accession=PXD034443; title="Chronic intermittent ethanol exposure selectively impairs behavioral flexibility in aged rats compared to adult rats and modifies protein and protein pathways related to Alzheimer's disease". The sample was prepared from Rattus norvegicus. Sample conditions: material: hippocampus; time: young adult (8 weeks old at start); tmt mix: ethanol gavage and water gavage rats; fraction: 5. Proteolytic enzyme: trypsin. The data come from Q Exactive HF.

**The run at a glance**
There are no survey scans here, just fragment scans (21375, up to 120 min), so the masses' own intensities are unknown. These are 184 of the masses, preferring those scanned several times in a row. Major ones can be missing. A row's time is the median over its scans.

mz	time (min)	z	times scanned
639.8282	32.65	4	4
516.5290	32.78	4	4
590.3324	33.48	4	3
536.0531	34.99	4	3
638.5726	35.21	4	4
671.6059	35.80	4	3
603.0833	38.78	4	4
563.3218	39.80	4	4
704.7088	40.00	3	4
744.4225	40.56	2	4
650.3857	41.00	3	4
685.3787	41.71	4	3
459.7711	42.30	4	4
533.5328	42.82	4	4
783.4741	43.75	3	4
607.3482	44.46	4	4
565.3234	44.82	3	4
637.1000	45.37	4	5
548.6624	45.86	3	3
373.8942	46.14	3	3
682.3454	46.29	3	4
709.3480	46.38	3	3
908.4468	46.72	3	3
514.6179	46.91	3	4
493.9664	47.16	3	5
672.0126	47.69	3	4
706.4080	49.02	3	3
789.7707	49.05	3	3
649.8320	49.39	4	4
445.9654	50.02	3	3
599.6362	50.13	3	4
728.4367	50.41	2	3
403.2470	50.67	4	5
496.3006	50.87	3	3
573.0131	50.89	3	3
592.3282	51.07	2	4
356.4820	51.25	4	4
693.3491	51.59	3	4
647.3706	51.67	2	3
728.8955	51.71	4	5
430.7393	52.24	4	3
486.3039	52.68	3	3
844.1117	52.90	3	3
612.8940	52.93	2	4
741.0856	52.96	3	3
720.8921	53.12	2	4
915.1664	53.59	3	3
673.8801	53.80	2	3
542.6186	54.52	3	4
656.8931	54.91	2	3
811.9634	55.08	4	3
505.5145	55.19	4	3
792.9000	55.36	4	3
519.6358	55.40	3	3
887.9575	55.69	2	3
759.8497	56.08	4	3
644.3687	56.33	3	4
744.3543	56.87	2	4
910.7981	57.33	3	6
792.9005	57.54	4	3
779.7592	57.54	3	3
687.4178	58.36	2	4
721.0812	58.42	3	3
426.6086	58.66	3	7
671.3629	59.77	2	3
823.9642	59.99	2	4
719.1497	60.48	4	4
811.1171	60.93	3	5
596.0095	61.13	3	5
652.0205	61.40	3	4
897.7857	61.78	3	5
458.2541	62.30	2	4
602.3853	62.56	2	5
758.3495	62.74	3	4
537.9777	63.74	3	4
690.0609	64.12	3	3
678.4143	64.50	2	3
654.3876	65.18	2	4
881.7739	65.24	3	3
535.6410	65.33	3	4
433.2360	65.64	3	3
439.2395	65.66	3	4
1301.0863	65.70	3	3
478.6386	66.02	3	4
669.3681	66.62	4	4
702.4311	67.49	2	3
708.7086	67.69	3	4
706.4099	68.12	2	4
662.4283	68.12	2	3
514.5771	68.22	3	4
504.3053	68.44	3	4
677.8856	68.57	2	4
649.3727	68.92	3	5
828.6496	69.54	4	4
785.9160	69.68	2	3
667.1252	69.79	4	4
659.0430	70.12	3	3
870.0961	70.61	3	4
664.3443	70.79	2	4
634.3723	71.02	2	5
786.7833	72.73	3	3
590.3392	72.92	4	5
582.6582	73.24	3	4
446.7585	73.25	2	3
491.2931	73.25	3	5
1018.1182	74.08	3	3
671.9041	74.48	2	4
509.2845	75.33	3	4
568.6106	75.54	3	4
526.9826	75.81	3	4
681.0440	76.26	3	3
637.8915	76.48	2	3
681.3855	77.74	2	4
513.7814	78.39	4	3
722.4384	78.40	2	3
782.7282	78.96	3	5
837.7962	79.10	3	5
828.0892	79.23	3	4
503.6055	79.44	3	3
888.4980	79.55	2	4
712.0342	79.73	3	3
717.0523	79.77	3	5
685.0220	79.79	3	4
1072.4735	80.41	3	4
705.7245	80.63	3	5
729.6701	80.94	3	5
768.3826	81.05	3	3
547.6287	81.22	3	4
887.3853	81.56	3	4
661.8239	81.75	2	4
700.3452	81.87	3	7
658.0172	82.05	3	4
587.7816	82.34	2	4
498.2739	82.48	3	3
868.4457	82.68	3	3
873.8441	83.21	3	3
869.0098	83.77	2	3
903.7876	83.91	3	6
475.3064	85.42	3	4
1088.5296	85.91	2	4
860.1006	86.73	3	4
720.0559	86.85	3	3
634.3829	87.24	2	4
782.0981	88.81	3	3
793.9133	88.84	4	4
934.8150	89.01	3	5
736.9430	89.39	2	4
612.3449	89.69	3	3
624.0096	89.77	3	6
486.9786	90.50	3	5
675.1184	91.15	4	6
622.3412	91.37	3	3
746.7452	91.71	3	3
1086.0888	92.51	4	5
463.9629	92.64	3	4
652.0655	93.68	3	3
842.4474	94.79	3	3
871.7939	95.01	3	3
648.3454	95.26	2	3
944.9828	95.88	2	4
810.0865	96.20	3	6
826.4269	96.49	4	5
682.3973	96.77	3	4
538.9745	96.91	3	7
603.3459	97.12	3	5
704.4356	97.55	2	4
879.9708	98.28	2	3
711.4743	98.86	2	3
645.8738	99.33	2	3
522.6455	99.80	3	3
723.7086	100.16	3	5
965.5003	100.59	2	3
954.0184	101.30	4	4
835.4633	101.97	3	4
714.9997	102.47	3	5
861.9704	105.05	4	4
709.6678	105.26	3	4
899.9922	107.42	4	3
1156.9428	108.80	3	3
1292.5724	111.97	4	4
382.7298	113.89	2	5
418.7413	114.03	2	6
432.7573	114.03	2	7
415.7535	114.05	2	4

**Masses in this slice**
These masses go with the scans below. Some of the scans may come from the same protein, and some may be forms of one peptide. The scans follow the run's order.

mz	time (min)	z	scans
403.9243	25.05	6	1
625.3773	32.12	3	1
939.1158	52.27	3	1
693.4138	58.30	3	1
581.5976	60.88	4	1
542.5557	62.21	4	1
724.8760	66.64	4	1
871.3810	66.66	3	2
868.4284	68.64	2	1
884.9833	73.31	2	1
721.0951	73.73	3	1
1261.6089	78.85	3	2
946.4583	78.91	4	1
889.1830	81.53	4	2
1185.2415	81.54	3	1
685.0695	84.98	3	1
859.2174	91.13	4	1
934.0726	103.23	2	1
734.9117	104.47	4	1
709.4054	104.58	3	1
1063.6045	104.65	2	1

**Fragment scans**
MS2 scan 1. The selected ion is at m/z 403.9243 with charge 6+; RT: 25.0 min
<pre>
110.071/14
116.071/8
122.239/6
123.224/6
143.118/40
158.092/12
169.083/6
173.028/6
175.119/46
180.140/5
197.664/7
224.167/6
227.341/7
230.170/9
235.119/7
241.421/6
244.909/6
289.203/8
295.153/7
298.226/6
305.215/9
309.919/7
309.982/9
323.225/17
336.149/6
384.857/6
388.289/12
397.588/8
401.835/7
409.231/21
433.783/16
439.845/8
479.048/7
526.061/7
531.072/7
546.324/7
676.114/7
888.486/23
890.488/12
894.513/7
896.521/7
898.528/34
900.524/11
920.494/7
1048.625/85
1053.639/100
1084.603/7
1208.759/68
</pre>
Best hit: not identified

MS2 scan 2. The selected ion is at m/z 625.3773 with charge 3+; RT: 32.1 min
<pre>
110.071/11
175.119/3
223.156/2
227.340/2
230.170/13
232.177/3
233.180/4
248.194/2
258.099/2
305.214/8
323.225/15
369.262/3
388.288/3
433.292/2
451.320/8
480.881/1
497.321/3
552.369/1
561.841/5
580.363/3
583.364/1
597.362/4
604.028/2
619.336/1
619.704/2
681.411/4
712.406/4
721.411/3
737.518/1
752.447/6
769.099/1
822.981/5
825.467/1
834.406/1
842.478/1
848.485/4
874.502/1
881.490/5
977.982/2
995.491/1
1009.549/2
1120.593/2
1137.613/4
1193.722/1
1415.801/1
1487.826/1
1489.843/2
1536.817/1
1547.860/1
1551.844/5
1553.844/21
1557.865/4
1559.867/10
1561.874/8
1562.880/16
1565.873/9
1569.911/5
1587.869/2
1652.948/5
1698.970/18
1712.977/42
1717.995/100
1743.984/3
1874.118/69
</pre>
Best hit: [+304.2071]-K[+304.2071]QQEATEK[+304.2071]
Confidence: 90%
Alternative assignments: none found
Ion assignments: 451.32: y1, 580.36: y2, 681.41: y3, 752.45: y4, 881.49: y5, 1009.55: y6, 1137.61: y7, 737.52: b1, 369.26: b1^2, 433.29: b2^2, 497.32: b3^2, 561.84: b4^2, 1193.72: b5, 597.36: b5^2, 712.41: b7^2, 619.70: prec-17^3, 1874.12: prec, 305.21: intact tag

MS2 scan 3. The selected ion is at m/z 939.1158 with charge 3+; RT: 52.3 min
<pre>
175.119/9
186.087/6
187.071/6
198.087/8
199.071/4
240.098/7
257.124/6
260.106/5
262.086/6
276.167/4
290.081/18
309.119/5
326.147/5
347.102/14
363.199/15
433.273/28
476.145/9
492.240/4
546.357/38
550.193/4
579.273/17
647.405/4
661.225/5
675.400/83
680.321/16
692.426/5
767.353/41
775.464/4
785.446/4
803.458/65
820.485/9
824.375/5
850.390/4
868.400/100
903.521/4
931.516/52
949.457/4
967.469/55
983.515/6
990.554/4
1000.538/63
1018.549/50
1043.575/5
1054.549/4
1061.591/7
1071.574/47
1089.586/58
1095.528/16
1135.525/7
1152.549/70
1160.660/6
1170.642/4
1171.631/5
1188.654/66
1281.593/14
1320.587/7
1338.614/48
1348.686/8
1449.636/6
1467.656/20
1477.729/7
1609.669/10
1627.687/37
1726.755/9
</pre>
Best hit: [+304.2071]-QLEQQSAVC[+57.0215]EGEGQVTSTSESTR
Confidence: 99%
Alternative assignments: none found
Ion assignments: 175.12: y1, 276.17: y2, 363.20: y3, 492.24: y4, 579.27: y5, 680.32: y6, 767.35: y7, 868.40: y8, 967.47: y9, 1095.53: y10, 1152.55: y11, 1281.59: y12, 1338.61: y13, 1467.66: y14, 1627.69: y15, 1726.76: y16, 433.27: b1, 546.36: b2, 675.40: b3, 803.46: b4, 931.52: b5, 1018.55: b6, 1089.59: b7, 1188.65: b8, 1348.69: b9, 1477.73: b10, 850.39: y8-18, 949.46: y9-18, 1135.53: y11-17, 1449.64: y14-18, 1609.67: y15-18, 785.45: b4-18, 1000.54: b6-18, 1071.57: b7-18, 1170.64: b8-18, 1171.63: b8-17, 647.41: a3, 775.46: a4, 903.52: a5, 990.55: a6, 1061.59: a7, 1160.66: a8, 186.09: int. GQ, 187.07: int. EG, 257.12: int. QQ, 260.11: int. VC[+57.0215], 262.09: int. C[+57.0215]E-28, 290.08: int. C[+57.0215]E, 347.10: int. C[+57.0215]EG, 476.15: int. C[+57.0215]EGE

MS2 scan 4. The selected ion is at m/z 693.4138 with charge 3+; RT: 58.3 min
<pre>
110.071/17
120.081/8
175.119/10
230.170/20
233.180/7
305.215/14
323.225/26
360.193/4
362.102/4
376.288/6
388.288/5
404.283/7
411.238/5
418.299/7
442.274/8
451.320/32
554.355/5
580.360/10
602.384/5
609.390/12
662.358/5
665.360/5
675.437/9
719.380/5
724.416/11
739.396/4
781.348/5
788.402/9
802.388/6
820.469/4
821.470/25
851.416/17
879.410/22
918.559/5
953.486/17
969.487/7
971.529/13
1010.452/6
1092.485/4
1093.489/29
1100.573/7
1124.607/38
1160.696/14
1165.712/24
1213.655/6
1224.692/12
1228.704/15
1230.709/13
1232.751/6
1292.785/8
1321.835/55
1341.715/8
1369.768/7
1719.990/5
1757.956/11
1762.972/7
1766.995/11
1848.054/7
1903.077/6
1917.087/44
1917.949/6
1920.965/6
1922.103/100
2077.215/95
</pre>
Best hit: [+304.2071]-K[+304.2071]QLEGQLQGEALR
Confidence: 90%
Alternative assignments: none found
Ion assignments: 175.12: y1, 971.53: y9, 1100.57: y10, 1213.66: y11, 1341.72: y12, 554.36: b4^2, 1292.79: b6, 1719.99: b10, 662.36: y12-18^2, 305.22: intact tag

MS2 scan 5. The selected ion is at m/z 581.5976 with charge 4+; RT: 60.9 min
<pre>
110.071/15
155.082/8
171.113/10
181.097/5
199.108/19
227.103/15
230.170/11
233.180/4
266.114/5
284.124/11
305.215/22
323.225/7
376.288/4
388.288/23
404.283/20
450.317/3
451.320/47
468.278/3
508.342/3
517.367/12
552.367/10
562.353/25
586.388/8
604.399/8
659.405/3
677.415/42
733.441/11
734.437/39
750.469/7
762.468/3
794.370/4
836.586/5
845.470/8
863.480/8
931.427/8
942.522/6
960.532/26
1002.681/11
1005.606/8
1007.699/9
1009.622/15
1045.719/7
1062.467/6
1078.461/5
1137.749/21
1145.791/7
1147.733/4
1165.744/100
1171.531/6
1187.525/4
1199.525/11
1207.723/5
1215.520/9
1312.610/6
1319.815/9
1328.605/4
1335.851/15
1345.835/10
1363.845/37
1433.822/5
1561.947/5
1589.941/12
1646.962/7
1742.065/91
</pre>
Best hit: [+304.2071]-VLSEK[+304.2071]PTPEGPEK[+304.2071]
Confidence: 99%
Alternative assignments: none found
Ion assignments: 451.32: y1, 677.42: y3, 734.44: y4, 863.48: y5, 960.53: y6, 404.28: b1, 517.37: b2, 604.40: b3, 733.44: b4, 1165.74: b5, 1363.85: b7, 1589.94: b9, 1646.96: b10, 562.35: y2-18, 659.41: y3-18, 845.47: y5-18, 942.52: y6-18, 586.39: b3-18, 1147.73: b5-18, 1345.84: b7-18, 376.29: a1, 1137.75: a5, 1335.85: a7, 1561.95: a9, 155.08: int. GP, 171.11: int. PT-28, 181.10: int. PT-18, 199.11: int. PT, 227.10: int. PE, 266.11: int. PEG-18, 284.12: int. PEG, 762.47: int. LSEK[+304.2071], 305.22: intact tag

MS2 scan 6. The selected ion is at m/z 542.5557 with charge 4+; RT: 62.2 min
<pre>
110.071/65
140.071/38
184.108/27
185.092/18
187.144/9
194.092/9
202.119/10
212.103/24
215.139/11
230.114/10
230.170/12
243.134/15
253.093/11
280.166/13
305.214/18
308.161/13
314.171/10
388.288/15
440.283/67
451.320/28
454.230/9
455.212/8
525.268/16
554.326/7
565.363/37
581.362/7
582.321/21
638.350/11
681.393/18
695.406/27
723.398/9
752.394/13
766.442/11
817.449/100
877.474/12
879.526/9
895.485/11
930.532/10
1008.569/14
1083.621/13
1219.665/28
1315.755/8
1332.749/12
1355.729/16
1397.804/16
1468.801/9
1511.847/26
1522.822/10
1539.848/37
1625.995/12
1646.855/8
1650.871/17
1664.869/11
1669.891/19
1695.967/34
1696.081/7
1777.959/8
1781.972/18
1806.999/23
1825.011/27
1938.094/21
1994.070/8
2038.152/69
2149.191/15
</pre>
Best hit: [+304.2071]-QTLEALNYLHDNK[+304.2071]
Confidence: 90%
Alternative assignments: none found
Ion assignments: 451.32: y1, 565.36: y2, 817.45: y4, 930.53: y5, 752.39: y10-17^2, 1219.67: b8-18, 1332.75: b9-18, 314.17: int. LEA, 110.07: H immonium, 305.21: intact tag

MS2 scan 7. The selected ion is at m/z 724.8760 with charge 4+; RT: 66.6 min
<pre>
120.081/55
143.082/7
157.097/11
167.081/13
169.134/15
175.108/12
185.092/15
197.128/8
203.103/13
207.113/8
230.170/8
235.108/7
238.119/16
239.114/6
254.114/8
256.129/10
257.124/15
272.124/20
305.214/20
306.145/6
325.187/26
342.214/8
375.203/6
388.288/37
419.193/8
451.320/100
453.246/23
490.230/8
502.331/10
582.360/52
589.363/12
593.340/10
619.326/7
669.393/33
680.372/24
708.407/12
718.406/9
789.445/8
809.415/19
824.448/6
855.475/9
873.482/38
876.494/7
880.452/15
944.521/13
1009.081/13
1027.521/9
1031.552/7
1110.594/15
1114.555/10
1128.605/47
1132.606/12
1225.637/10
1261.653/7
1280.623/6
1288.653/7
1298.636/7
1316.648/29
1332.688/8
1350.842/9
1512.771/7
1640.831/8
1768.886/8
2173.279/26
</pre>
Best hit: TTSFAESC[+57.0215]K[+304.2071]PVQQPSAFGSMK[+304.2071]
Confidence: 99%
Alternative assignments: none found
Ion assignments: 451.32: y1, 582.36: y2, 669.39: y3, 873.48: y5, 944.52: y6, 1031.55: y7, 1128.61: y8, 203.10: b2, 1316.65: b9, 1512.77: b11, 1640.83: b12, 1768.89: b13, 1114.56: b18^2, 708.41: y4-18, 855.48: y5-18, 1110.59: y8-18, 185.09: b2-18, 272.12: b3-18, 419.19: b4-18, 490.23: b5-18, 1298.64: b9-18, 175.11: a2, 1288.65: a9, 169.13: int. PV-28, 197.13: int. PV, 207.11: int. SF-28, 235.11: int. SF, 238.12: int. PSA-18, 256.13: int. PSA, 257.12: int. QQ, 306.15: int. SFA, 325.19: int. PVQ, 453.25: int. PVQQ, 593.34: int. C[+57.0215]K[+304.2071], 680.37: int. SC[+57.0215]K[+304.2071], 809.42: int. ESC[+57.0215]K[+304.2071], 120.08: F immonium, 305.21: intact tag

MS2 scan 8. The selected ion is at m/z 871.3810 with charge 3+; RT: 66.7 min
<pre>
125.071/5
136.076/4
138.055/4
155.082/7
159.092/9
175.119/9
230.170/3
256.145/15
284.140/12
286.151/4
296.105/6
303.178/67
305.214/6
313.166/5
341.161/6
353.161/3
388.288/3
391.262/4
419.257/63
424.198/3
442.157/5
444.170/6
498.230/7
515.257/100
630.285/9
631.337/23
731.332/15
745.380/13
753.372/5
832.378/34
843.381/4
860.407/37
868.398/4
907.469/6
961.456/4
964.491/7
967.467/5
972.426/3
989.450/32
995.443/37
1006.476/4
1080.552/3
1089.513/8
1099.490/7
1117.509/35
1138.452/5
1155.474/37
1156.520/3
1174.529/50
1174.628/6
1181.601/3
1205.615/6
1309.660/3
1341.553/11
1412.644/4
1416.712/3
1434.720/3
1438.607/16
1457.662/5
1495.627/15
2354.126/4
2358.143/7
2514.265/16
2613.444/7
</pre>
Best hit: [+304.2071]-NPDNDEQGPWC[+57.0215]YTTDPDQR
Confidence: 99%
Alternative assignments: none found
Ion assignments: 175.12: y1, 303.18: y2, 515.26: y4, 630.29: y5, 731.33: y6, 832.38: y7, 995.44: y8, 498.23: y8^2, 1155.47: y9, 1341.55: y10, 1438.61: y11, 1495.63: y12, 419.26: b1, 631.34: b3, 745.38: b4, 860.41: b5, 989.45: b6, 1117.51: b7, 1174.53: b8, 1457.66: b10, 286.15: y2-17, 1138.45: y9-17, 843.38: b5-17, 972.43: b6-17, 1099.49: b7-18, 1156.52: b8-18, 391.26: a1, 961.46: a6, 1089.51: a7, 155.08: int. GP, 256.15: int. PW-28, 284.14: int. PW, 341.16: int. GPW, 442.16: int. PDND, 444.17: int. PWC[+57.0215], 136.08: Y immonium, 159.09: W immonium, 305.21: intact tag

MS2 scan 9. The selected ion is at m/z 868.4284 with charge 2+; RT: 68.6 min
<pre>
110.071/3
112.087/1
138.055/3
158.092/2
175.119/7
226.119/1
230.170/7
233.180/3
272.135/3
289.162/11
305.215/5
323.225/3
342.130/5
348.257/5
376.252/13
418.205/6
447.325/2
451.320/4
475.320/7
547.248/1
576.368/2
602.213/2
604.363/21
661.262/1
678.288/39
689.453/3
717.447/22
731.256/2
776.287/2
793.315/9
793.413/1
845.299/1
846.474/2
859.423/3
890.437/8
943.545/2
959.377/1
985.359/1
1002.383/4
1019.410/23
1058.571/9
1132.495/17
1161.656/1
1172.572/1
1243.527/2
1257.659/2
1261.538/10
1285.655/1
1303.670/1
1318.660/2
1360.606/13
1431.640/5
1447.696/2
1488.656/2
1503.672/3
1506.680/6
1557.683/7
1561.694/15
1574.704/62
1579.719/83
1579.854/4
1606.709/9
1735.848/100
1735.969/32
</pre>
Best hit: [+304.2071]-AVELPEDMEENR
Confidence: 99%
Alternative assignments: none found
Ion assignments: 175.12: y1, 289.16: y2, 418.21: y3, 547.25: y4, 678.29: y5, 793.32: y6, 1019.41: y8, 1132.50: y9, 1261.54: y10, 1360.61: y11, 376.25: b1, 475.32: b2, 604.36: b3, 717.45: b4, 943.55: b6, 1058.57: b7, 1318.66: b9, 1447.70: b10, 158.09: y1-17, 272.14: y2-17, 661.26: y5-17, 776.29: y6-17, 1002.38: y8-17, 1243.53: y10-18, 348.26: a1, 447.33: a2, 576.37: a3, 689.45: a4, 859.42: prec-18^2, 1735.85: prec, 342.13: int. PED, 602.21: int. PEDME, 731.26: int. PEDMEE, 112.09: R-17 immonium, 305.22: intact tag

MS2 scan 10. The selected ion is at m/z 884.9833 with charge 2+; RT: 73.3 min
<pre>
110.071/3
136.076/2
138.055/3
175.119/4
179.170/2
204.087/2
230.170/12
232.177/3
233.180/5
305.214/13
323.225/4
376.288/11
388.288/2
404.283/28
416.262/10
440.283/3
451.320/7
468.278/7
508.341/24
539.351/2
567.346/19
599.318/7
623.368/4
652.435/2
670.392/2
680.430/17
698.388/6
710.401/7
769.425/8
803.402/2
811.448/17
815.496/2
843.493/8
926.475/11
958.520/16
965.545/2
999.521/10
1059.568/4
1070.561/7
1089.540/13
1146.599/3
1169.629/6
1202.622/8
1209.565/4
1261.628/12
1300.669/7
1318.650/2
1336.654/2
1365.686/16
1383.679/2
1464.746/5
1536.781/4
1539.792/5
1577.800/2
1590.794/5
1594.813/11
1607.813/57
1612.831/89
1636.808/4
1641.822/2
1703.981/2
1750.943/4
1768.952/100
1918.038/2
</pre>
Best hit: [+304.2071]-VYLYDTSN[+0.9840]GK[+304.2071]
Confidence: 99%
Alternative assignments: none found
Ion assignments: 451.32: y1, 508.34: y2, 623.37: y3, 710.40: y4, 811.45: y5, 926.48: y6, 1089.54: y7, 1202.62: y8, 1365.69: y9, 404.28: b1, 567.35: b2, 680.43: b3, 843.49: b4, 958.52: b5, 1059.57: b6, 1146.60: b7, 1261.63: b8, 1318.65: b9, 376.29: a1, 539.35: a2, 652.44: a3, 815.50: a4, 1768.95: prec, 136.08: Y immonium, 305.21: intact tag

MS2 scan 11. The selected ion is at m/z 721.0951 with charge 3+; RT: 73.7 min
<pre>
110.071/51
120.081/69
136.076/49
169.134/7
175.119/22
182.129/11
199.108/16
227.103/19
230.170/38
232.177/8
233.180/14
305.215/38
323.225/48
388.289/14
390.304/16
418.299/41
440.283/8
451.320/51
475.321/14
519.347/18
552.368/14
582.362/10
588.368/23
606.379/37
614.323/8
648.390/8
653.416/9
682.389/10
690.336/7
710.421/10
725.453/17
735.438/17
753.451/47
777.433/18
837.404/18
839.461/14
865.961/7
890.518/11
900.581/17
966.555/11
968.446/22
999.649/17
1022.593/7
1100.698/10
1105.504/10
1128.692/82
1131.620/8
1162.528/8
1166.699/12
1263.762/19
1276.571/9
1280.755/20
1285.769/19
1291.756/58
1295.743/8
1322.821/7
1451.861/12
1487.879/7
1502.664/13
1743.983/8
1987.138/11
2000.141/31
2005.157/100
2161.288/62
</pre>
Best hit: [+304.2071]-LTEELK[+304.2071]EQMK[+304.2071]
Confidence: 99%
Alternative assignments: none found
Ion assignments: 451.32: y1, 582.36: y2, 710.42: y3, 839.46: y4, 1743.98: y9, 418.30: b1, 519.35: b2, 648.39: b3, 777.43: b4, 890.52: b5, 1322.82: b6, 1451.86: b7, 390.30: a1, 2161.29: prec, 305.22: intact tag

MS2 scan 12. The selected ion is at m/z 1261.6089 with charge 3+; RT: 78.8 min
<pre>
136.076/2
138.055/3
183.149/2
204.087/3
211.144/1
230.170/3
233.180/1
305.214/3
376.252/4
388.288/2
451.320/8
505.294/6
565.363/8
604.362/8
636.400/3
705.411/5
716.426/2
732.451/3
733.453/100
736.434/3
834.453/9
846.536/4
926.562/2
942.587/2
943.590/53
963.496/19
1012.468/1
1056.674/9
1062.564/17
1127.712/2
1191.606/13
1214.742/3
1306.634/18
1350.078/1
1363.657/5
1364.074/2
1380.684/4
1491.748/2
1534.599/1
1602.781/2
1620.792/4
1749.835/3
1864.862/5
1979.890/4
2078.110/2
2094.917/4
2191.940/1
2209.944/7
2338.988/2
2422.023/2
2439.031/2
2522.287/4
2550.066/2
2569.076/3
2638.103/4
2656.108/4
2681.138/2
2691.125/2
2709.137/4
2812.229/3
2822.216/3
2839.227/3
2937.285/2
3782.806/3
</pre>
Best hit: AEVTEEVEDGK[+304.2071]EEDDDDETESALPIPANK[+304.2071]
Confidence: 99%
Alternative assignments: none found
Ion assignments: 451.32: y1, 565.36: y2, 636.40: y3, 733.45: y4, 846.54: y5, 943.59: y6, 1056.67: y7, 1127.71: y8, 1214.74: y9, 1491.75: b11, 1620.79: b12, 1749.84: b13, 1864.86: b14, 1979.89: b15, 2094.92: b16, 2209.94: b17, 2338.99: b18, 2569.08: b20, 2656.11: b21, 1364.07: b22^2, 2937.29: b24, 716.43: y4-17, 926.56: y6-17, 1602.78: b12-18, 2191.94: b17-18, 2422.02: b19-18, 2638.10: b21-18, 2709.14: b22-18, 2822.22: b23-18, 3782.81: prec, 183.15: int. LP-28, 211.14: int. LP, 305.21: intact tag

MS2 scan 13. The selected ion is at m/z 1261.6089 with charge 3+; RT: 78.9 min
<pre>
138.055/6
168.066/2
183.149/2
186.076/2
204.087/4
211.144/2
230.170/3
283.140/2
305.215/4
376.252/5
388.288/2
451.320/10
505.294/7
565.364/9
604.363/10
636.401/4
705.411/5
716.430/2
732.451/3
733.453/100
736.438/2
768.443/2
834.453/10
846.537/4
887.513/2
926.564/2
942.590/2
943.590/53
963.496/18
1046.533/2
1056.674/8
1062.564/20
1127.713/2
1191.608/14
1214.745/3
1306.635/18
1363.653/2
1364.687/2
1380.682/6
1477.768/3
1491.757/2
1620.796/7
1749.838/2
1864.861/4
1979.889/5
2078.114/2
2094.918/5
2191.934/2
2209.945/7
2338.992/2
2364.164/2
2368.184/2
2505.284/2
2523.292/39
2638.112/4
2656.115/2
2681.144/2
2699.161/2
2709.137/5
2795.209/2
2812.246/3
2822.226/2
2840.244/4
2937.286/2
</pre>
The same precursor as scan 12 and at about the same time. Recurring here: scan 12's y2, y3, y4, y5, y6, y7, y8 and y9.
Best hit: AEVTEEVEDGK[+304.2071]EEDDDDETESALPIPANK[+304.2071]
Confidence: 99%
Alternative assignments: none found
Ion assignments: 451.32: y1, 565.36: y2, 636.40: y3, 733.45: y4, 846.54: y5, 943.59: y6, 1056.67: y7, 1127.71: y8, 1214.75: y9, 1491.76: b11, 1620.80: b12, 1749.84: b13, 1864.86: b14, 1979.89: b15, 2094.92: b16, 2209.95: b17, 2338.99: b18, 2656.12: b21, 2840.24: b23, 2937.29: b24, 716.43: y4-17, 926.56: y6-17, 2191.93: b17-18, 2638.11: b21-18, 2709.14: b22-18, 2822.23: b23-18, 2812.25: a23, 183.15: int. LP-28, 211.14: int. LP, 283.14: int. PAN, 305.22: intact tag

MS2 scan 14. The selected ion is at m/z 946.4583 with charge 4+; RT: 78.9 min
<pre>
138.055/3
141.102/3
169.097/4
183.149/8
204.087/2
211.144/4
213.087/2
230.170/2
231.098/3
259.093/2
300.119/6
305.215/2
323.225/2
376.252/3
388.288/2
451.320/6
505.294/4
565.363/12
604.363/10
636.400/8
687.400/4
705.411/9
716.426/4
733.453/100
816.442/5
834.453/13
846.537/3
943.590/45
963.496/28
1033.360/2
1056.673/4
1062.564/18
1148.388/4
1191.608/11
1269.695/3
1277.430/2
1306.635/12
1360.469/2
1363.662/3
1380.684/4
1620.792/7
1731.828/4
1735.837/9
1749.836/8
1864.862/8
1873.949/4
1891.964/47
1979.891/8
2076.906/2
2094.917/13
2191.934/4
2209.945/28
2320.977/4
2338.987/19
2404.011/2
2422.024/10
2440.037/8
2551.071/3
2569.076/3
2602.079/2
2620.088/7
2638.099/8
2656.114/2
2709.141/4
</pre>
The same neutral mass as scan 12, at another charge and at about the same time. The peaks in common include that scan's b21, y1, y2, y3, y4, y5, y6 and y7.
Best hit: AEVTEEVEDGK[+304.2071]EEDDDDETESALPIPANK[+304.2071]
Confidence: 99%
Alternative assignments: none found
Ion assignments: 451.32: y1, 565.36: y2, 636.40: y3, 733.45: y4, 846.54: y5, 943.59: y6, 1056.67: y7, 1620.79: b12, 1749.84: b13, 1864.86: b14, 1979.89: b15, 2094.92: b16, 2209.95: b17, 2338.99: b18, 2440.04: b19, 2569.08: b20, 2656.11: b21, 716.43: y4-17, 1731.83: b13-18, 2076.91: b16-18, 2191.93: b17-18, 2320.98: b18-18, 2422.02: b19-18, 2551.07: b20-18, 2638.10: b21-18, 2709.14: b22-18, 141.10: int. PA-28, 169.10: int. PA, 183.15: int. LP-28, 211.14: int. LP, 213.09: int. TE-18, 231.10: int. TE, 259.09: int. EE, 305.22: intact tag

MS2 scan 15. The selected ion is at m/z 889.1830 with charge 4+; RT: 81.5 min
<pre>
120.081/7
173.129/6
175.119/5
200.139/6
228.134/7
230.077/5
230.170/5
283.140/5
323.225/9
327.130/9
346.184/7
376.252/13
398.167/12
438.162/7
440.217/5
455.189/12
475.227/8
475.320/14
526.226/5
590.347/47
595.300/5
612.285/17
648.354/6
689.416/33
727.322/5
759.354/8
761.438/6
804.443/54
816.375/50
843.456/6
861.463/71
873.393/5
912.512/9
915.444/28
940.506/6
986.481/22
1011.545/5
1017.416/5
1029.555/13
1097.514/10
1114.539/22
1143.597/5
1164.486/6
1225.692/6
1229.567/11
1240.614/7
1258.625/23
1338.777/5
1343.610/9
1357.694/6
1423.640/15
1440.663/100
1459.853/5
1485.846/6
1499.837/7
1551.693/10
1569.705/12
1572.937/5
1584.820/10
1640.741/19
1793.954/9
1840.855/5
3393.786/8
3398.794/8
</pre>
Best hit: [+304.2071]-AVDVDGPANDVNLETVAEPNDQAVGFHENGR
Confidence: 99%
Alternative assignments: none found
Ion assignments: 175.12: y1, 346.18: y3, 475.23: y4, 612.29: y5, 759.35: y6, 816.38: y7, 915.44: y8, 986.48: y9, 1114.54: y10, 1229.57: y11, 1343.61: y12, 1440.66: y13, 1569.71: y14, 1640.74: y15, 1840.86: y17, 376.25: b1, 475.32: b2, 590.35: b3, 689.42: b4, 804.44: b5, 861.46: b6, 1029.56: b8, 1143.60: b9, 1258.63: b10, 1357.69: b11, 1584.82: b13, 1097.51: y10-17, 1423.64: y13-17, 1551.69: y14-18, 843.46: b6-18, 940.51: b7-18, 1011.55: b8-18, 1240.61: b10-18, 200.14: int. NL-28, 228.13: int. NL, 230.08: int. ND, 283.14: int. PAN, 327.13: int. PND, 398.17: int. PAND, 455.19: int. PNDQ, 526.23: int. PNDQA, 120.08: F immonium

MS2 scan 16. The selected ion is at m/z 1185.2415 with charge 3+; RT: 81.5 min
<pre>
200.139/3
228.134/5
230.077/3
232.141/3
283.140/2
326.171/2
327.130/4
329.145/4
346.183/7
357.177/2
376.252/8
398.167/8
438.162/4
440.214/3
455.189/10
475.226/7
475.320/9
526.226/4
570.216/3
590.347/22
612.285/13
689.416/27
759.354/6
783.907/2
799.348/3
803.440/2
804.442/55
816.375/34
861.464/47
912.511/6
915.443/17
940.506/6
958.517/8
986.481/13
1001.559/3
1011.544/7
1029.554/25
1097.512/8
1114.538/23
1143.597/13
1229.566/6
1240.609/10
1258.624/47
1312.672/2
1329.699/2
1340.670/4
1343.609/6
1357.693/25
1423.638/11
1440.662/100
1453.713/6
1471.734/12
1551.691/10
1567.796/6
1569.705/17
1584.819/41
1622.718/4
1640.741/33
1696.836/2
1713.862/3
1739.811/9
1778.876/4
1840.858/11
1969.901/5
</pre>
Same neutral mass as scan 15, in a different charge state and at about the same time. The peaks in common include scan 15's y9, y10, y11, y12, y13, y14, y15 and y17.
Best hit: [+304.2071]-AVDVDGPANDVNLETVAEPNDQAVGFHENGR
Confidence: 99%
Alternative assignments: none found
Ion assignments: 232.14: y2, 346.18: y3, 475.23: y4, 612.29: y5, 759.35: y6, 816.38: y7, 915.44: y8, 986.48: y9, 1114.54: y10, 1229.57: y11, 1343.61: y12, 1440.66: y13, 1569.71: y14, 1640.74: y15, 1739.81: y16, 1840.86: y17, 1969.90: y18, 376.25: b1, 475.32: b2, 590.35: b3, 689.42: b4, 804.44: b5, 861.46: b6, 958.52: b7, 1029.55: b8, 1143.60: b9, 1258.62: b10, 1357.69: b11, 1471.73: b12, 1584.82: b13, 1713.86: b14, 799.35: y7-17, 1097.51: y10-17, 1423.64: y13-17, 1551.69: y14-18, 1622.72: y15-18, 940.51: b7-18, 1011.54: b8-18, 1240.61: b10-18, 1340.67: b11-17, 1453.71: b12-18, 1567.80: b13-17, 1696.84: b14-17, 1001.56: a8, 1329.70: a11, 200.14: int. NL-28, 228.13: int. NL, 230.08: int. ND, 283.14: int. PAN, 327.13: int. PND, 329.15: int. NDV, 357.18: int. NLE, 398.17: int. PAND, 455.19: int. PNDQ, 526.23: int. PNDQA

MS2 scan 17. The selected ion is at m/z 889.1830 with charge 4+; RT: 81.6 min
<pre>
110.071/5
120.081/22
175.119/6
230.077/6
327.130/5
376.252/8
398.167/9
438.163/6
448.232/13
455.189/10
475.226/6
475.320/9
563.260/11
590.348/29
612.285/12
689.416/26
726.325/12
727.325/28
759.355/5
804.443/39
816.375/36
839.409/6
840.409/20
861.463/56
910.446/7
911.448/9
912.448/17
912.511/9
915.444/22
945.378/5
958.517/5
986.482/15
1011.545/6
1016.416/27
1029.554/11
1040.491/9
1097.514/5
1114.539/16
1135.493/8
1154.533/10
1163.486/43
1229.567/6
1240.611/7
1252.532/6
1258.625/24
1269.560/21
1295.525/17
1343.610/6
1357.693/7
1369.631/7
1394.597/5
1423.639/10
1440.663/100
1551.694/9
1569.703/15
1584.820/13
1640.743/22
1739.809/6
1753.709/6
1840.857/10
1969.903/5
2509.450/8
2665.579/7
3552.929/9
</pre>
The same precursor as scan 15 and at about the same time. The peaks in common include that scan's y9, y10, y11, y12, y13, y14, y15 and y17.
Best hit: [+304.2071]-AVDVDGPANDVNLETVAEPNDQAVGFHENGR
Confidence: 99%
Alternative assignments: none found
Ion assignments: 175.12: y1, 475.23: y4, 612.29: y5, 759.36: y6, 816.38: y7, 915.44: y8, 986.48: y9, 1114.54: y10, 1229.57: y11, 1343.61: y12, 1440.66: y13, 1569.70: y14, 1640.74: y15, 1739.81: y16, 1840.86: y17, 1969.90: y18, 376.25: b1, 475.32: b2, 590.35: b3, 689.42: b4, 804.44: b5, 861.46: b6, 958.52: b7, 1029.55: b8, 1258.63: b10, 1357.69: b11, 1584.82: b13, 1097.51: y10-17, 1423.64: y13-17, 1551.69: y14-18, 1011.55: b8-18, 1240.61: b10-18, 230.08: int. ND, 327.13: int. PND, 398.17: int. PAND, 455.19: int. PNDQ, 110.07: H immonium, 120.08: F immonium

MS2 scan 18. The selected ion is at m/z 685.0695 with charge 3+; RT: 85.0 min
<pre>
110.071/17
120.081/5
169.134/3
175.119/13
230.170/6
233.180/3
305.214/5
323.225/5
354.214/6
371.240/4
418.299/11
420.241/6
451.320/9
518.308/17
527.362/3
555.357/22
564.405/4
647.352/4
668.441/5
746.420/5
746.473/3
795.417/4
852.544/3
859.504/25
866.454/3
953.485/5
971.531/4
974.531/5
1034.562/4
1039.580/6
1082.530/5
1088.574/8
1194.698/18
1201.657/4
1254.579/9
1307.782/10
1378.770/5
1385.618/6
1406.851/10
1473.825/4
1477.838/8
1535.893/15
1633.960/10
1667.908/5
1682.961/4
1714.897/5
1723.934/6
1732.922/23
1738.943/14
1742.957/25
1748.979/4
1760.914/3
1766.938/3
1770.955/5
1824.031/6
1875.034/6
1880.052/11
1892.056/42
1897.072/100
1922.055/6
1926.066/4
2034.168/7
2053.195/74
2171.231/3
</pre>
Best hit: [+304.2071]-DK[+304.2071]INDLVEFPVR
Confidence: 99%
Alternative assignments: none found
Ion assignments: 175.12: y1, 371.24: y3, 518.31: y4, 647.35: y5, 746.42: y6, 859.50: y7, 974.53: y8, 1088.57: y9, 1201.66: y10, 1633.96: y11, 420.24: b1, 852.54: b2, 1194.70: b5, 1307.78: b6, 1406.85: b7, 1535.89: b8, 1682.96: b9, 354.21: y3-17, 2053.20: prec, 120.08: F immonium, 305.21: intact tag

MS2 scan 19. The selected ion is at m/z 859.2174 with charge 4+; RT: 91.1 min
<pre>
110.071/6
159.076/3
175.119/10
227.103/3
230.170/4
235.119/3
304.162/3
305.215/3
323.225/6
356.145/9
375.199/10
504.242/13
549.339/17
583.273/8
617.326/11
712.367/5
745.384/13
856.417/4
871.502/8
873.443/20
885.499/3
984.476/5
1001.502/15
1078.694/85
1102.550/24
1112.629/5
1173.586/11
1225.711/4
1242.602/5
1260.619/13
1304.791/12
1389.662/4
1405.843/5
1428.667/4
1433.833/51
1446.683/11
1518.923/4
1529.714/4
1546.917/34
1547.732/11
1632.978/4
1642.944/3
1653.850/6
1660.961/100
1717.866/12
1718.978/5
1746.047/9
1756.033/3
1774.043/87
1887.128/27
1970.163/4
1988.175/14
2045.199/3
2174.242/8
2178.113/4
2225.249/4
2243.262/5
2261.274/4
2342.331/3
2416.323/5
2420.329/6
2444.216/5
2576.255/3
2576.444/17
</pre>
Best hit: [+304.2071]-MIPK[+304.2071]PEEINLLTGESATQQQIEAER
Confidence: 99%
Alternative assignments: none found
Ion assignments: 175.12: y1, 304.16: y2, 375.20: y3, 504.24: y4, 617.33: y5, 745.38: y6, 873.44: y7, 1001.50: y8, 1102.55: y9, 1173.59: y10, 1260.62: y11, 1389.66: y12, 1446.68: y13, 1547.73: y14, 549.34: b2, 1078.69: b4, 1304.79: b6, 1433.83: b7, 1546.92: b8, 1660.96: b9, 1774.04: b10, 1887.13: b11, 1988.18: b12, 2045.20: b13, 2174.24: b14, 2261.27: b15, 856.42: y7-17, 984.48: y8-17, 1242.60: y11-18, 1428.67: y13-18, 1529.71: y14-18, 1642.94: b9-18, 1756.03: b10-18, 1970.16: b12-18, 2243.26: b15-18, 2416.32: b17-17, 1405.84: a7, 1518.92: a8, 1746.05: a10, 159.08: int. TG, 227.10: int. PE, 356.15: int. PEE, 583.27: int. PEEIN, 885.50: int. PK[+304.2071]PEE, 305.22: intact tag

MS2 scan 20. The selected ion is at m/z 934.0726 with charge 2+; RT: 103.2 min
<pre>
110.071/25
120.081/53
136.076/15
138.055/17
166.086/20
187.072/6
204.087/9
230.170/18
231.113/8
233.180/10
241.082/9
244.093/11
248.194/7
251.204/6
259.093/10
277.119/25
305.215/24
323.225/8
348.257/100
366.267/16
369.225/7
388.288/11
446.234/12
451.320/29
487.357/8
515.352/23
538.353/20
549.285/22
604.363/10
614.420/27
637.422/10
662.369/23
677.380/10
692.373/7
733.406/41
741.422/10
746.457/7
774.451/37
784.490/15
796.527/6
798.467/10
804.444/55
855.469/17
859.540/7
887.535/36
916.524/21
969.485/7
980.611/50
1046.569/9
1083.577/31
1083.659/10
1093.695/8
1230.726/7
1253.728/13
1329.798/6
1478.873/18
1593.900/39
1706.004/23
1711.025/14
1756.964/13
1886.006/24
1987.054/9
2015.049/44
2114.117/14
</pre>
Best hit: [+304.2071]-PLVC[+57.0215]LPVFVSK[+304.2071]
Confidence: 99%
Alternative assignments: none found
Ion assignments: 451.32: y1, 538.35: y2, 637.42: y3, 784.49: y4, 980.61: y6, 1093.70: y7, 1253.73: y8, 515.35: b2, 614.42: b3, 774.45: b4, 887.54: b5, 1083.66: b7, 1230.73: b8, 1329.80: b9, 487.36: a2, 746.46: a4, 859.54: a5, 120.08: F immonium, 305.22: intact tag

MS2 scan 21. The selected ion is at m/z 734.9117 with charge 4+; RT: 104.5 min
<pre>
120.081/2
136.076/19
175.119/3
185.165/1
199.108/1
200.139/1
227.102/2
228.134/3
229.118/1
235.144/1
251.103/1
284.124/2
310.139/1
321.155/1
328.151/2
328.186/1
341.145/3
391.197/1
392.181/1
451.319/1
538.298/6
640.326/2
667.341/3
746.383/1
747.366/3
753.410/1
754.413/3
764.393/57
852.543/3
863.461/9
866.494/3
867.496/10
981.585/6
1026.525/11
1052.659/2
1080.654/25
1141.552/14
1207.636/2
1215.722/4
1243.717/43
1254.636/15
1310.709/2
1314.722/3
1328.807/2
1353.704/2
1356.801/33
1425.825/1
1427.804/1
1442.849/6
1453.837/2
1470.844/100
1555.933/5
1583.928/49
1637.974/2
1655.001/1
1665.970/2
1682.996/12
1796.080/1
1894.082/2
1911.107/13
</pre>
Best hit: [+304.2071]-K[+304.2071]DEVYLNLVLDYVPETVYR
Confidence: 99%
Alternative assignments: none found
Ion assignments: 175.12: y1, 538.30: y4, 667.34: y5, 764.39: y6, 863.46: y7, 1026.53: y8, 1141.55: y9, 1254.64: y10, 1353.70: y11, 852.54: b2, 981.59: b3, 1080.65: b4, 1243.72: b5, 1356.80: b6, 1470.84: b7, 1583.93: b8, 1683.00: b9, 1796.08: b10, 1911.11: b11, 321.16: y2-17, 746.38: y6-18, 747.37: y6-17, 1665.97: b9-17, 1894.08: b11-17, 1052.66: a4, 1215.72: a5, 1328.81: a6, 1442.85: a7, 1555.93: a8, 1655.00: a9, 199.11: int. PE-28, 200.14: int. LN-28, 227.10: int. PE, 228.13: int. LN, 229.12: int. EV, 310.14: int. PET-18, 328.15: int. PET, 328.19: int. VLD, 391.20: int. YLN, 392.18: int. EVY, 136.08: Y immonium

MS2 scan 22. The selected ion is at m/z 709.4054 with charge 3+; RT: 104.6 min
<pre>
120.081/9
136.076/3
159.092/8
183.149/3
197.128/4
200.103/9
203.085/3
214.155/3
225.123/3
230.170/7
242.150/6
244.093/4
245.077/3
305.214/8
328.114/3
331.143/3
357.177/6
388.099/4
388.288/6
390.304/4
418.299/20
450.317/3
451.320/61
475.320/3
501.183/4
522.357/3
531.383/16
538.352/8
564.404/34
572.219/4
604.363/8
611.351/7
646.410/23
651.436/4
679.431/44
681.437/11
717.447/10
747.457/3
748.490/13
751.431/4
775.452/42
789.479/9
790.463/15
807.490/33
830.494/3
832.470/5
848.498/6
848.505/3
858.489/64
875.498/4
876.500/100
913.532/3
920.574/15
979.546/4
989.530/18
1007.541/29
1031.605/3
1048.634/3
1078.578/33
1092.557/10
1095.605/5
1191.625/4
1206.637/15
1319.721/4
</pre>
Best hit: [+304.2071]-IIDETMAQLQDLK[+304.2071]
Confidence: 99%
Alternative assignments: none found
Ion assignments: 451.32: y1, 564.40: y2, 679.43: y3, 807.49: y4, 920.57: y5, 1048.63: y6, 418.30: b1, 531.38: b2, 646.41: b3, 775.45: b4, 876.50: b5, 1007.54: b6, 1078.58: b7, 1206.64: b8, 1319.72: b9, 789.48: y4-18, 790.46: y4-17, 1031.61: y6-17, 858.49: b5-18, 989.53: b6-18, 390.30: a1, 747.46: a4, 848.51: a5, 979.55: a6, 200.10: int. AQ, 203.09: int. MA, 214.16: int. QL-28, 242.15: int. QL, 244.09: int. QD, 245.08: int. DE, 331.14: int. MAQ, 357.18: int. LQD, 305.21: intact tag

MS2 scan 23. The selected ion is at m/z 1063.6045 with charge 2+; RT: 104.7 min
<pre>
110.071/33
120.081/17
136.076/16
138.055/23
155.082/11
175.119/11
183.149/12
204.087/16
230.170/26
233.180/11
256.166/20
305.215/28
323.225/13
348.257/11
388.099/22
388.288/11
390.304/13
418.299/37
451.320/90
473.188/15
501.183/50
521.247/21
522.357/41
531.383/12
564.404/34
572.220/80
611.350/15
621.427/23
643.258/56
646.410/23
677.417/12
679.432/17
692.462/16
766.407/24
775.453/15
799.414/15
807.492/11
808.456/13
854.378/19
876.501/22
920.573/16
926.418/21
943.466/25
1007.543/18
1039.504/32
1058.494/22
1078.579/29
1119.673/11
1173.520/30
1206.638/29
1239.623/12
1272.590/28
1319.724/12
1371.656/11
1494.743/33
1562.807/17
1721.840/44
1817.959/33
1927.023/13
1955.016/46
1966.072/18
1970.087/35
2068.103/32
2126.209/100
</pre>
Same neutral mass as scan 22, in a different charge state and at about the same time. Shared peaks include that scan's b7, b8, b9, y1, y2, y3, y4 and y5.
Best hit: [+304.2071]-IIDETMAQLQDLK[+304.2071]
Confidence: 99%
Alternative assignments: none found
Ion assignments: 451.32: y1, 564.40: y2, 679.43: y3, 807.49: y4, 920.57: y5, 1119.67: y7, 418.30: b1, 531.38: b2, 646.41: b3, 775.45: b4, 876.50: b5, 1007.54: b6, 1078.58: b7, 1206.64: b8, 1319.72: b9, 1562.81: b11, 390.30: a1, 2126.21: prec, 305.22: intact tag

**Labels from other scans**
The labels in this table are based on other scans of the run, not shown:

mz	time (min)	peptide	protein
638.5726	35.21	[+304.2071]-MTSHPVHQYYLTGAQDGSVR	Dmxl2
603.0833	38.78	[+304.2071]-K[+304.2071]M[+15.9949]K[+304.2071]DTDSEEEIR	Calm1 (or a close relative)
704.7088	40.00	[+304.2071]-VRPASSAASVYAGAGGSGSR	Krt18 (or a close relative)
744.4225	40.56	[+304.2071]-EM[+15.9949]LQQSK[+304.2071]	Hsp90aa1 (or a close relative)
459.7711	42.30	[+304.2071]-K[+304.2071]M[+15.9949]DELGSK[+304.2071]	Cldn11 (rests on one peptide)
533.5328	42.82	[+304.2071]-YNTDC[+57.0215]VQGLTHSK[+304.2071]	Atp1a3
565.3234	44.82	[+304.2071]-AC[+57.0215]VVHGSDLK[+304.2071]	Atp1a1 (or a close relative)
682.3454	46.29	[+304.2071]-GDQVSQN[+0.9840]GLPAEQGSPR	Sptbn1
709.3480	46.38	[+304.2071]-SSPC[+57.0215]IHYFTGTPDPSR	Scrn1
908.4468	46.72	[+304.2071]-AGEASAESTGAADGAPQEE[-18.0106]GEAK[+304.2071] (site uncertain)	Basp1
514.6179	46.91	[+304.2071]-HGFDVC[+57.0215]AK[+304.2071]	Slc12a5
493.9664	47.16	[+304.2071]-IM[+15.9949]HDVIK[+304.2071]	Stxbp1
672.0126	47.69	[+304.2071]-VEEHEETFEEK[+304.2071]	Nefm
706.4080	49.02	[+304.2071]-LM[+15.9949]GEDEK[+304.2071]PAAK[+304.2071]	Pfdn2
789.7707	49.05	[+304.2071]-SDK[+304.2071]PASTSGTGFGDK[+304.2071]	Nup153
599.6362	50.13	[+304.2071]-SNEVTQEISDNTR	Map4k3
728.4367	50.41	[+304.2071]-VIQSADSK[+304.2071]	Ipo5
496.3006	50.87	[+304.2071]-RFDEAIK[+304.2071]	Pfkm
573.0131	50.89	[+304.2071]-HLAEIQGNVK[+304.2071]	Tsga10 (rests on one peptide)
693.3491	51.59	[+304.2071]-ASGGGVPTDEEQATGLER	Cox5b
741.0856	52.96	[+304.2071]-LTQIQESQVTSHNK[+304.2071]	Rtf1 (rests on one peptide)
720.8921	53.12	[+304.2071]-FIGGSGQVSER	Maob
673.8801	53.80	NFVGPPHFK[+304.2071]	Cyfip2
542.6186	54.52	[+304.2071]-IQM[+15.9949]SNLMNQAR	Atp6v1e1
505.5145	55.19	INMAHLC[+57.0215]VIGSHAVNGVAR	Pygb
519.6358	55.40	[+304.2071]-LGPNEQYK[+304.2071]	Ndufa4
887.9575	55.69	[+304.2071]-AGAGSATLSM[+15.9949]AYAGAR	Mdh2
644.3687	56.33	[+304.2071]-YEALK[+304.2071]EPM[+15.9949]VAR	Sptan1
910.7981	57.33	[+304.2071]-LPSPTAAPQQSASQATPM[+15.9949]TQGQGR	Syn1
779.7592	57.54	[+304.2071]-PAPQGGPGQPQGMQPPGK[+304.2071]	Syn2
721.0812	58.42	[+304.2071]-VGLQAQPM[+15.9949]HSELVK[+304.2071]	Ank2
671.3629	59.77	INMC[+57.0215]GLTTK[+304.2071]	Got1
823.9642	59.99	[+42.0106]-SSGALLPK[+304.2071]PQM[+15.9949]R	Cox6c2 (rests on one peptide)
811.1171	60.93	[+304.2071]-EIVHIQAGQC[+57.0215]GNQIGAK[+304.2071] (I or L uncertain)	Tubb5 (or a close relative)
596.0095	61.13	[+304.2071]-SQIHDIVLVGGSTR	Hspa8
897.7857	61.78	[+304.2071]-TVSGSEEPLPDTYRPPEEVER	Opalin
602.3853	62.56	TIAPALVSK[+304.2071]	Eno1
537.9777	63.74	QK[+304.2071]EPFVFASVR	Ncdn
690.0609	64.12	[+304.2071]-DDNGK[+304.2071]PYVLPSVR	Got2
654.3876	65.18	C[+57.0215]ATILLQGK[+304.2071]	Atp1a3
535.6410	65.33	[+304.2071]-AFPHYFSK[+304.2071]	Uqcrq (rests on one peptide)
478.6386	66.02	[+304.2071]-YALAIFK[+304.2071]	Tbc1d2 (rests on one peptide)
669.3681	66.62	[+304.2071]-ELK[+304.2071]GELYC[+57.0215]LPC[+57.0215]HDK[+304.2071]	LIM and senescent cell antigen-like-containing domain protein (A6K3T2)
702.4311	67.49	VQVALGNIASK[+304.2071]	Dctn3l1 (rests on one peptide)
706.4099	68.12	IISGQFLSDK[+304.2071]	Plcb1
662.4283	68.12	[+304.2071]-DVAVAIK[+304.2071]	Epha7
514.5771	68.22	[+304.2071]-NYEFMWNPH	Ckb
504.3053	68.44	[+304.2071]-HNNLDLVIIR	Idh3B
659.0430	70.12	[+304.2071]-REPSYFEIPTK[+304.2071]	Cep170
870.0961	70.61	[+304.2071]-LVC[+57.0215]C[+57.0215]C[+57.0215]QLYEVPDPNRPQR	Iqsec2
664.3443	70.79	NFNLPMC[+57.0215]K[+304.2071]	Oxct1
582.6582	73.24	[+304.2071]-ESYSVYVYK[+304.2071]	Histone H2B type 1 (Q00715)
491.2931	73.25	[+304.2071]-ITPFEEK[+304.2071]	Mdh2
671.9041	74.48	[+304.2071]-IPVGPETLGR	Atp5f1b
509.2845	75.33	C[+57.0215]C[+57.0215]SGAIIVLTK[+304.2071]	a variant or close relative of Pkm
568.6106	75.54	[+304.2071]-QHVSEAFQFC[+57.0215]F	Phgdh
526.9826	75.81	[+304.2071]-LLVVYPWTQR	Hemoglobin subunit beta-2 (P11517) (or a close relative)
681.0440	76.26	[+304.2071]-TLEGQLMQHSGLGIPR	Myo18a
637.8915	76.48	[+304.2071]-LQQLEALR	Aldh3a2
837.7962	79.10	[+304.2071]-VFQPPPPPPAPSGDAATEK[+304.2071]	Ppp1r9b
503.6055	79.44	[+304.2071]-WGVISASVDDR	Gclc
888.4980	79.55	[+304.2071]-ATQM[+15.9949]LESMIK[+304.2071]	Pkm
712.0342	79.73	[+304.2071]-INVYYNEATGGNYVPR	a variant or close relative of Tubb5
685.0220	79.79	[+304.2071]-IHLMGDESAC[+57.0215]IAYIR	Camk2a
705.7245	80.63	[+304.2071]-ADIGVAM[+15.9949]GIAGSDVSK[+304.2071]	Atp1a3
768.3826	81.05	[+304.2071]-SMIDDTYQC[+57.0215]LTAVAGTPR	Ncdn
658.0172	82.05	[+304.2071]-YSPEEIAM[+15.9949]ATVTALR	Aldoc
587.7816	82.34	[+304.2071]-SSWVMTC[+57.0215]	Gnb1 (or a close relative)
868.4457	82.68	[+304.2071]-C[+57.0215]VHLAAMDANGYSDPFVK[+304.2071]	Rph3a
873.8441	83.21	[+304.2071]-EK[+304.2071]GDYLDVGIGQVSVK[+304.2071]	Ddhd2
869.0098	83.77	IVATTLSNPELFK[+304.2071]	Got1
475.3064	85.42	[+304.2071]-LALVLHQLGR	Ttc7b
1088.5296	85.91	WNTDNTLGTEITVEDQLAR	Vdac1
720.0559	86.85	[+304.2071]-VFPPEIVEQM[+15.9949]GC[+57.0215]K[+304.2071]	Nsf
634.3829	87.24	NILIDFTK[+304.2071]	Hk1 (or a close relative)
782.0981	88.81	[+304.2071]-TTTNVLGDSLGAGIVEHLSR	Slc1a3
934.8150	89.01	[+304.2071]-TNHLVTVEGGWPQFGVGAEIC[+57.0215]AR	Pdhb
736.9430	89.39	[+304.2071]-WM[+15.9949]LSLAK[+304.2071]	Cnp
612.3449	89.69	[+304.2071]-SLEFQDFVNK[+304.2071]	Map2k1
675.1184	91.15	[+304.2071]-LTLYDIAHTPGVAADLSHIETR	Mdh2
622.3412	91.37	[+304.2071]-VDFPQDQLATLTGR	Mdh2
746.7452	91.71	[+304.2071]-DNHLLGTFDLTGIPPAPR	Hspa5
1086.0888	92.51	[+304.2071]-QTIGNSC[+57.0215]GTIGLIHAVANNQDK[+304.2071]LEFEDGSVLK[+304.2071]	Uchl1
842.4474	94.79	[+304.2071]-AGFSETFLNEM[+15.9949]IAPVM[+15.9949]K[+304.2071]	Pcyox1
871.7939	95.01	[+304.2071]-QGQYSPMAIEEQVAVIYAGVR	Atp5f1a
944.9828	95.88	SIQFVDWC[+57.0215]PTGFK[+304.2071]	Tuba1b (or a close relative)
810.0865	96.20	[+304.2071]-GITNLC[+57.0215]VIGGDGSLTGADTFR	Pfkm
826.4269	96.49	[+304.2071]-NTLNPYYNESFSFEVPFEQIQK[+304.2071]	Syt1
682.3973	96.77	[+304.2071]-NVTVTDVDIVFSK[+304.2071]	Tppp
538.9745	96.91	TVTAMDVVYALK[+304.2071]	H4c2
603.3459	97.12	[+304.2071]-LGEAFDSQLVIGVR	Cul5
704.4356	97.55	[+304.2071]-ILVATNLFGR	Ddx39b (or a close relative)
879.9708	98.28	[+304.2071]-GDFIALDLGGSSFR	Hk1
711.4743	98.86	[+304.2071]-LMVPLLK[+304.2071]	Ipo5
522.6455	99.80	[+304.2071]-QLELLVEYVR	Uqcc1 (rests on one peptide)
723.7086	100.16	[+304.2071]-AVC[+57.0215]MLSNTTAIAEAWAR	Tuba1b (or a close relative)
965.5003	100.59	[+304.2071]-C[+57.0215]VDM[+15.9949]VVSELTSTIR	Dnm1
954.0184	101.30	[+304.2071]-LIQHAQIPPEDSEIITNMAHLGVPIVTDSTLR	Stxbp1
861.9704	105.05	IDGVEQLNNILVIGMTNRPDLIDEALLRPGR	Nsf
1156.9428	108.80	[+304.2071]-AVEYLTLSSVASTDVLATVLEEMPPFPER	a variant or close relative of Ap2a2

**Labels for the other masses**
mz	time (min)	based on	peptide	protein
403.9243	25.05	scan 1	unknown	-
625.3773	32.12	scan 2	[+304.2071]-K[+304.2071]QQEATEK[+304.2071]	Tchp
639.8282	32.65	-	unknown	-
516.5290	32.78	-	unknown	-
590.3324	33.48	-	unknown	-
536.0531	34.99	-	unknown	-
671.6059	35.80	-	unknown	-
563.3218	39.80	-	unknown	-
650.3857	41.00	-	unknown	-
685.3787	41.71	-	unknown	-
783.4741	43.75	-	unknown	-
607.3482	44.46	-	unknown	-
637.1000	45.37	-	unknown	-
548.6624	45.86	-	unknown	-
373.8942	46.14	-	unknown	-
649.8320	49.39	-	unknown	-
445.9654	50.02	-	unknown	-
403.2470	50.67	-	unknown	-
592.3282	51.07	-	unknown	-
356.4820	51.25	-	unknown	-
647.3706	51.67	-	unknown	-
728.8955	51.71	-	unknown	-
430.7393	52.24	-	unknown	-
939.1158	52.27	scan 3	[+304.2071]-QLEQQSAVC[+57.0215]EGEGQVTSTSESTR	Slk
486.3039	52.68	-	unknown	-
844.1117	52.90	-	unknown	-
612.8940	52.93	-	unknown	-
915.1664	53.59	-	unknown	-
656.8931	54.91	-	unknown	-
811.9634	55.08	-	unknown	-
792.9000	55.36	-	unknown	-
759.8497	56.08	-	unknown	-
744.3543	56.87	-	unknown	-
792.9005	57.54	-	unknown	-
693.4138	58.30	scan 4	[+304.2071]-K[+304.2071]QLEGQLQGEALR	Tchp
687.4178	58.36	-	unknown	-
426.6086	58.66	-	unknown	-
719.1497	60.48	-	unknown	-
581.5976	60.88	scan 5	[+304.2071]-VLSEK[+304.2071]PTPEGPEK[+304.2071]	Slk
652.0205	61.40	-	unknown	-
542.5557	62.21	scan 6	[+304.2071]-QTLEALNYLHDNK[+304.2071]	Slk
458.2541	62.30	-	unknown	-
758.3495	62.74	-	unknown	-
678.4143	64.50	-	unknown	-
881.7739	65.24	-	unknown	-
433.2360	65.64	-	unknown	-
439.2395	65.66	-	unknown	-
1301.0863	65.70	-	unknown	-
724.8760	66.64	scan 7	TTSFAESC[+57.0215]K[+304.2071]PVQQPSAFGSMK[+304.2071]	Gsk3b
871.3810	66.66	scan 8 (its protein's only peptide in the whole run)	[+304.2071]-NPDNDEQGPWC[+57.0215]YTTDPDQR	Plg (rests on one peptide)
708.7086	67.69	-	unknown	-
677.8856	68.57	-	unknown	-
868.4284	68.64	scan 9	[+304.2071]-AVELPEDMEENR	Tdrkh
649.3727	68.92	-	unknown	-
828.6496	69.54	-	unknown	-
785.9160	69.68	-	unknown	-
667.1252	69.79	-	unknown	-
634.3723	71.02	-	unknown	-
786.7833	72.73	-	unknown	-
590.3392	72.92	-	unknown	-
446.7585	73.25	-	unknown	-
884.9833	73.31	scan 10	[+304.2071]-VYLYDTSN[+0.9840]GK[+304.2071]	Tdrkh
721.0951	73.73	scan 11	[+304.2071]-LTEELK[+304.2071]EQMK[+304.2071]	Smc1a
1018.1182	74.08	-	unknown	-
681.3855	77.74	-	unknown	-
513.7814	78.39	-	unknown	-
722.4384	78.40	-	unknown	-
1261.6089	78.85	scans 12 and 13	AEVTEEVEDGK[+304.2071]EEDDDDETESALPIPANK[+304.2071]	Slk
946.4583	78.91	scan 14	AEVTEEVEDGK[+304.2071]EEDDDDETESALPIPANK[+304.2071]	Slk
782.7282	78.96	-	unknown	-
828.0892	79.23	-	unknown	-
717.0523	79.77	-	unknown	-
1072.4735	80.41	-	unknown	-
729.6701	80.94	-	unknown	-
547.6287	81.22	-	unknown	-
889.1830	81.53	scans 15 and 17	[+304.2071]-AVDVDGPANDVNLETVAEPNDQAVGFHENGR	a variant or close relative of Slk
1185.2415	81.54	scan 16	[+304.2071]-AVDVDGPANDVNLETVAEPNDQAVGFHENGR	a variant or close relative of Slk
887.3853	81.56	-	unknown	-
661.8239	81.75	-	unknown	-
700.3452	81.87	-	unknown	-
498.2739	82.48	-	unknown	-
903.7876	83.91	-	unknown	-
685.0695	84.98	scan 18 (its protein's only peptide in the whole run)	[+304.2071]-DK[+304.2071]INDLVEFPVR	Usp19 (rests on one peptide)
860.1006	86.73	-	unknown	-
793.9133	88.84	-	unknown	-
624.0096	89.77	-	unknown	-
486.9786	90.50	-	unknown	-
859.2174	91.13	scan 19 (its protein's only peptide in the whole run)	[+304.2071]-MIPK[+304.2071]PEEINLLTGESATQQQIEAER	Clptm1l (rests on one peptide)
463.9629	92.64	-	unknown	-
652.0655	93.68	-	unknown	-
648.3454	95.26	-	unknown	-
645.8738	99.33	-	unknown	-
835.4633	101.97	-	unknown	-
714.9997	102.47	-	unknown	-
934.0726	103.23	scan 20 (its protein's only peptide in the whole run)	[+304.2071]-PLVC[+57.0215]LPVFVSK[+304.2071]	Ester hydrolase C11orf54 homolog (Q5U2Q3) (rests on one peptide)
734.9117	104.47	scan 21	[+304.2071]-K[+304.2071]DEVYLNLVLDYVPETVYR	Gsk3b
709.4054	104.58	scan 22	[+304.2071]-IIDETMAQLQDLK[+304.2071]	Smc1a
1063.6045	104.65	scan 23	[+304.2071]-IIDETMAQLQDLK[+304.2071]	Smc1a
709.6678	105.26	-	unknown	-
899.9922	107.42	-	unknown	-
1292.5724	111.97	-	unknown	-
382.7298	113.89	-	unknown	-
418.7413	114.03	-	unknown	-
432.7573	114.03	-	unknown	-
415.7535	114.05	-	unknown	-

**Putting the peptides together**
- Scans 2 and 4: 2 peptides of Trichoplein keratin filament-binding protein (Tchp, D3ZY42). These scans cover residues 175-182 and 210-222 of its 499 residues.
- Scans 3, 5, 6, 12, 13, 14, 15, 16 and 17: 5 peptides of STE20-like serine/threonine-protein kinase (Slk, O08815) or of its close relatives.
- Scans 7 and 21: 2 peptides of Glycogen synthase kinase-3 beta (Gsk3b, P18266). These scans cover residues 7-27 and 123-141 of its 420 residues.
- Scans 9 and 10: 2 peptides of Tudor and KH domain-containing protein (Tdrkh, A6K2Q7). These scans cover residues 469-478 and 492-503 of its 560 residues.
- Scans 11, 22 and 23: 2 peptides of Structural maintenance of chromosomes protein 1A (Smc1a, Q9Z1M9). These scans cover residues 681-690 and 862-874 of its 1233 residues.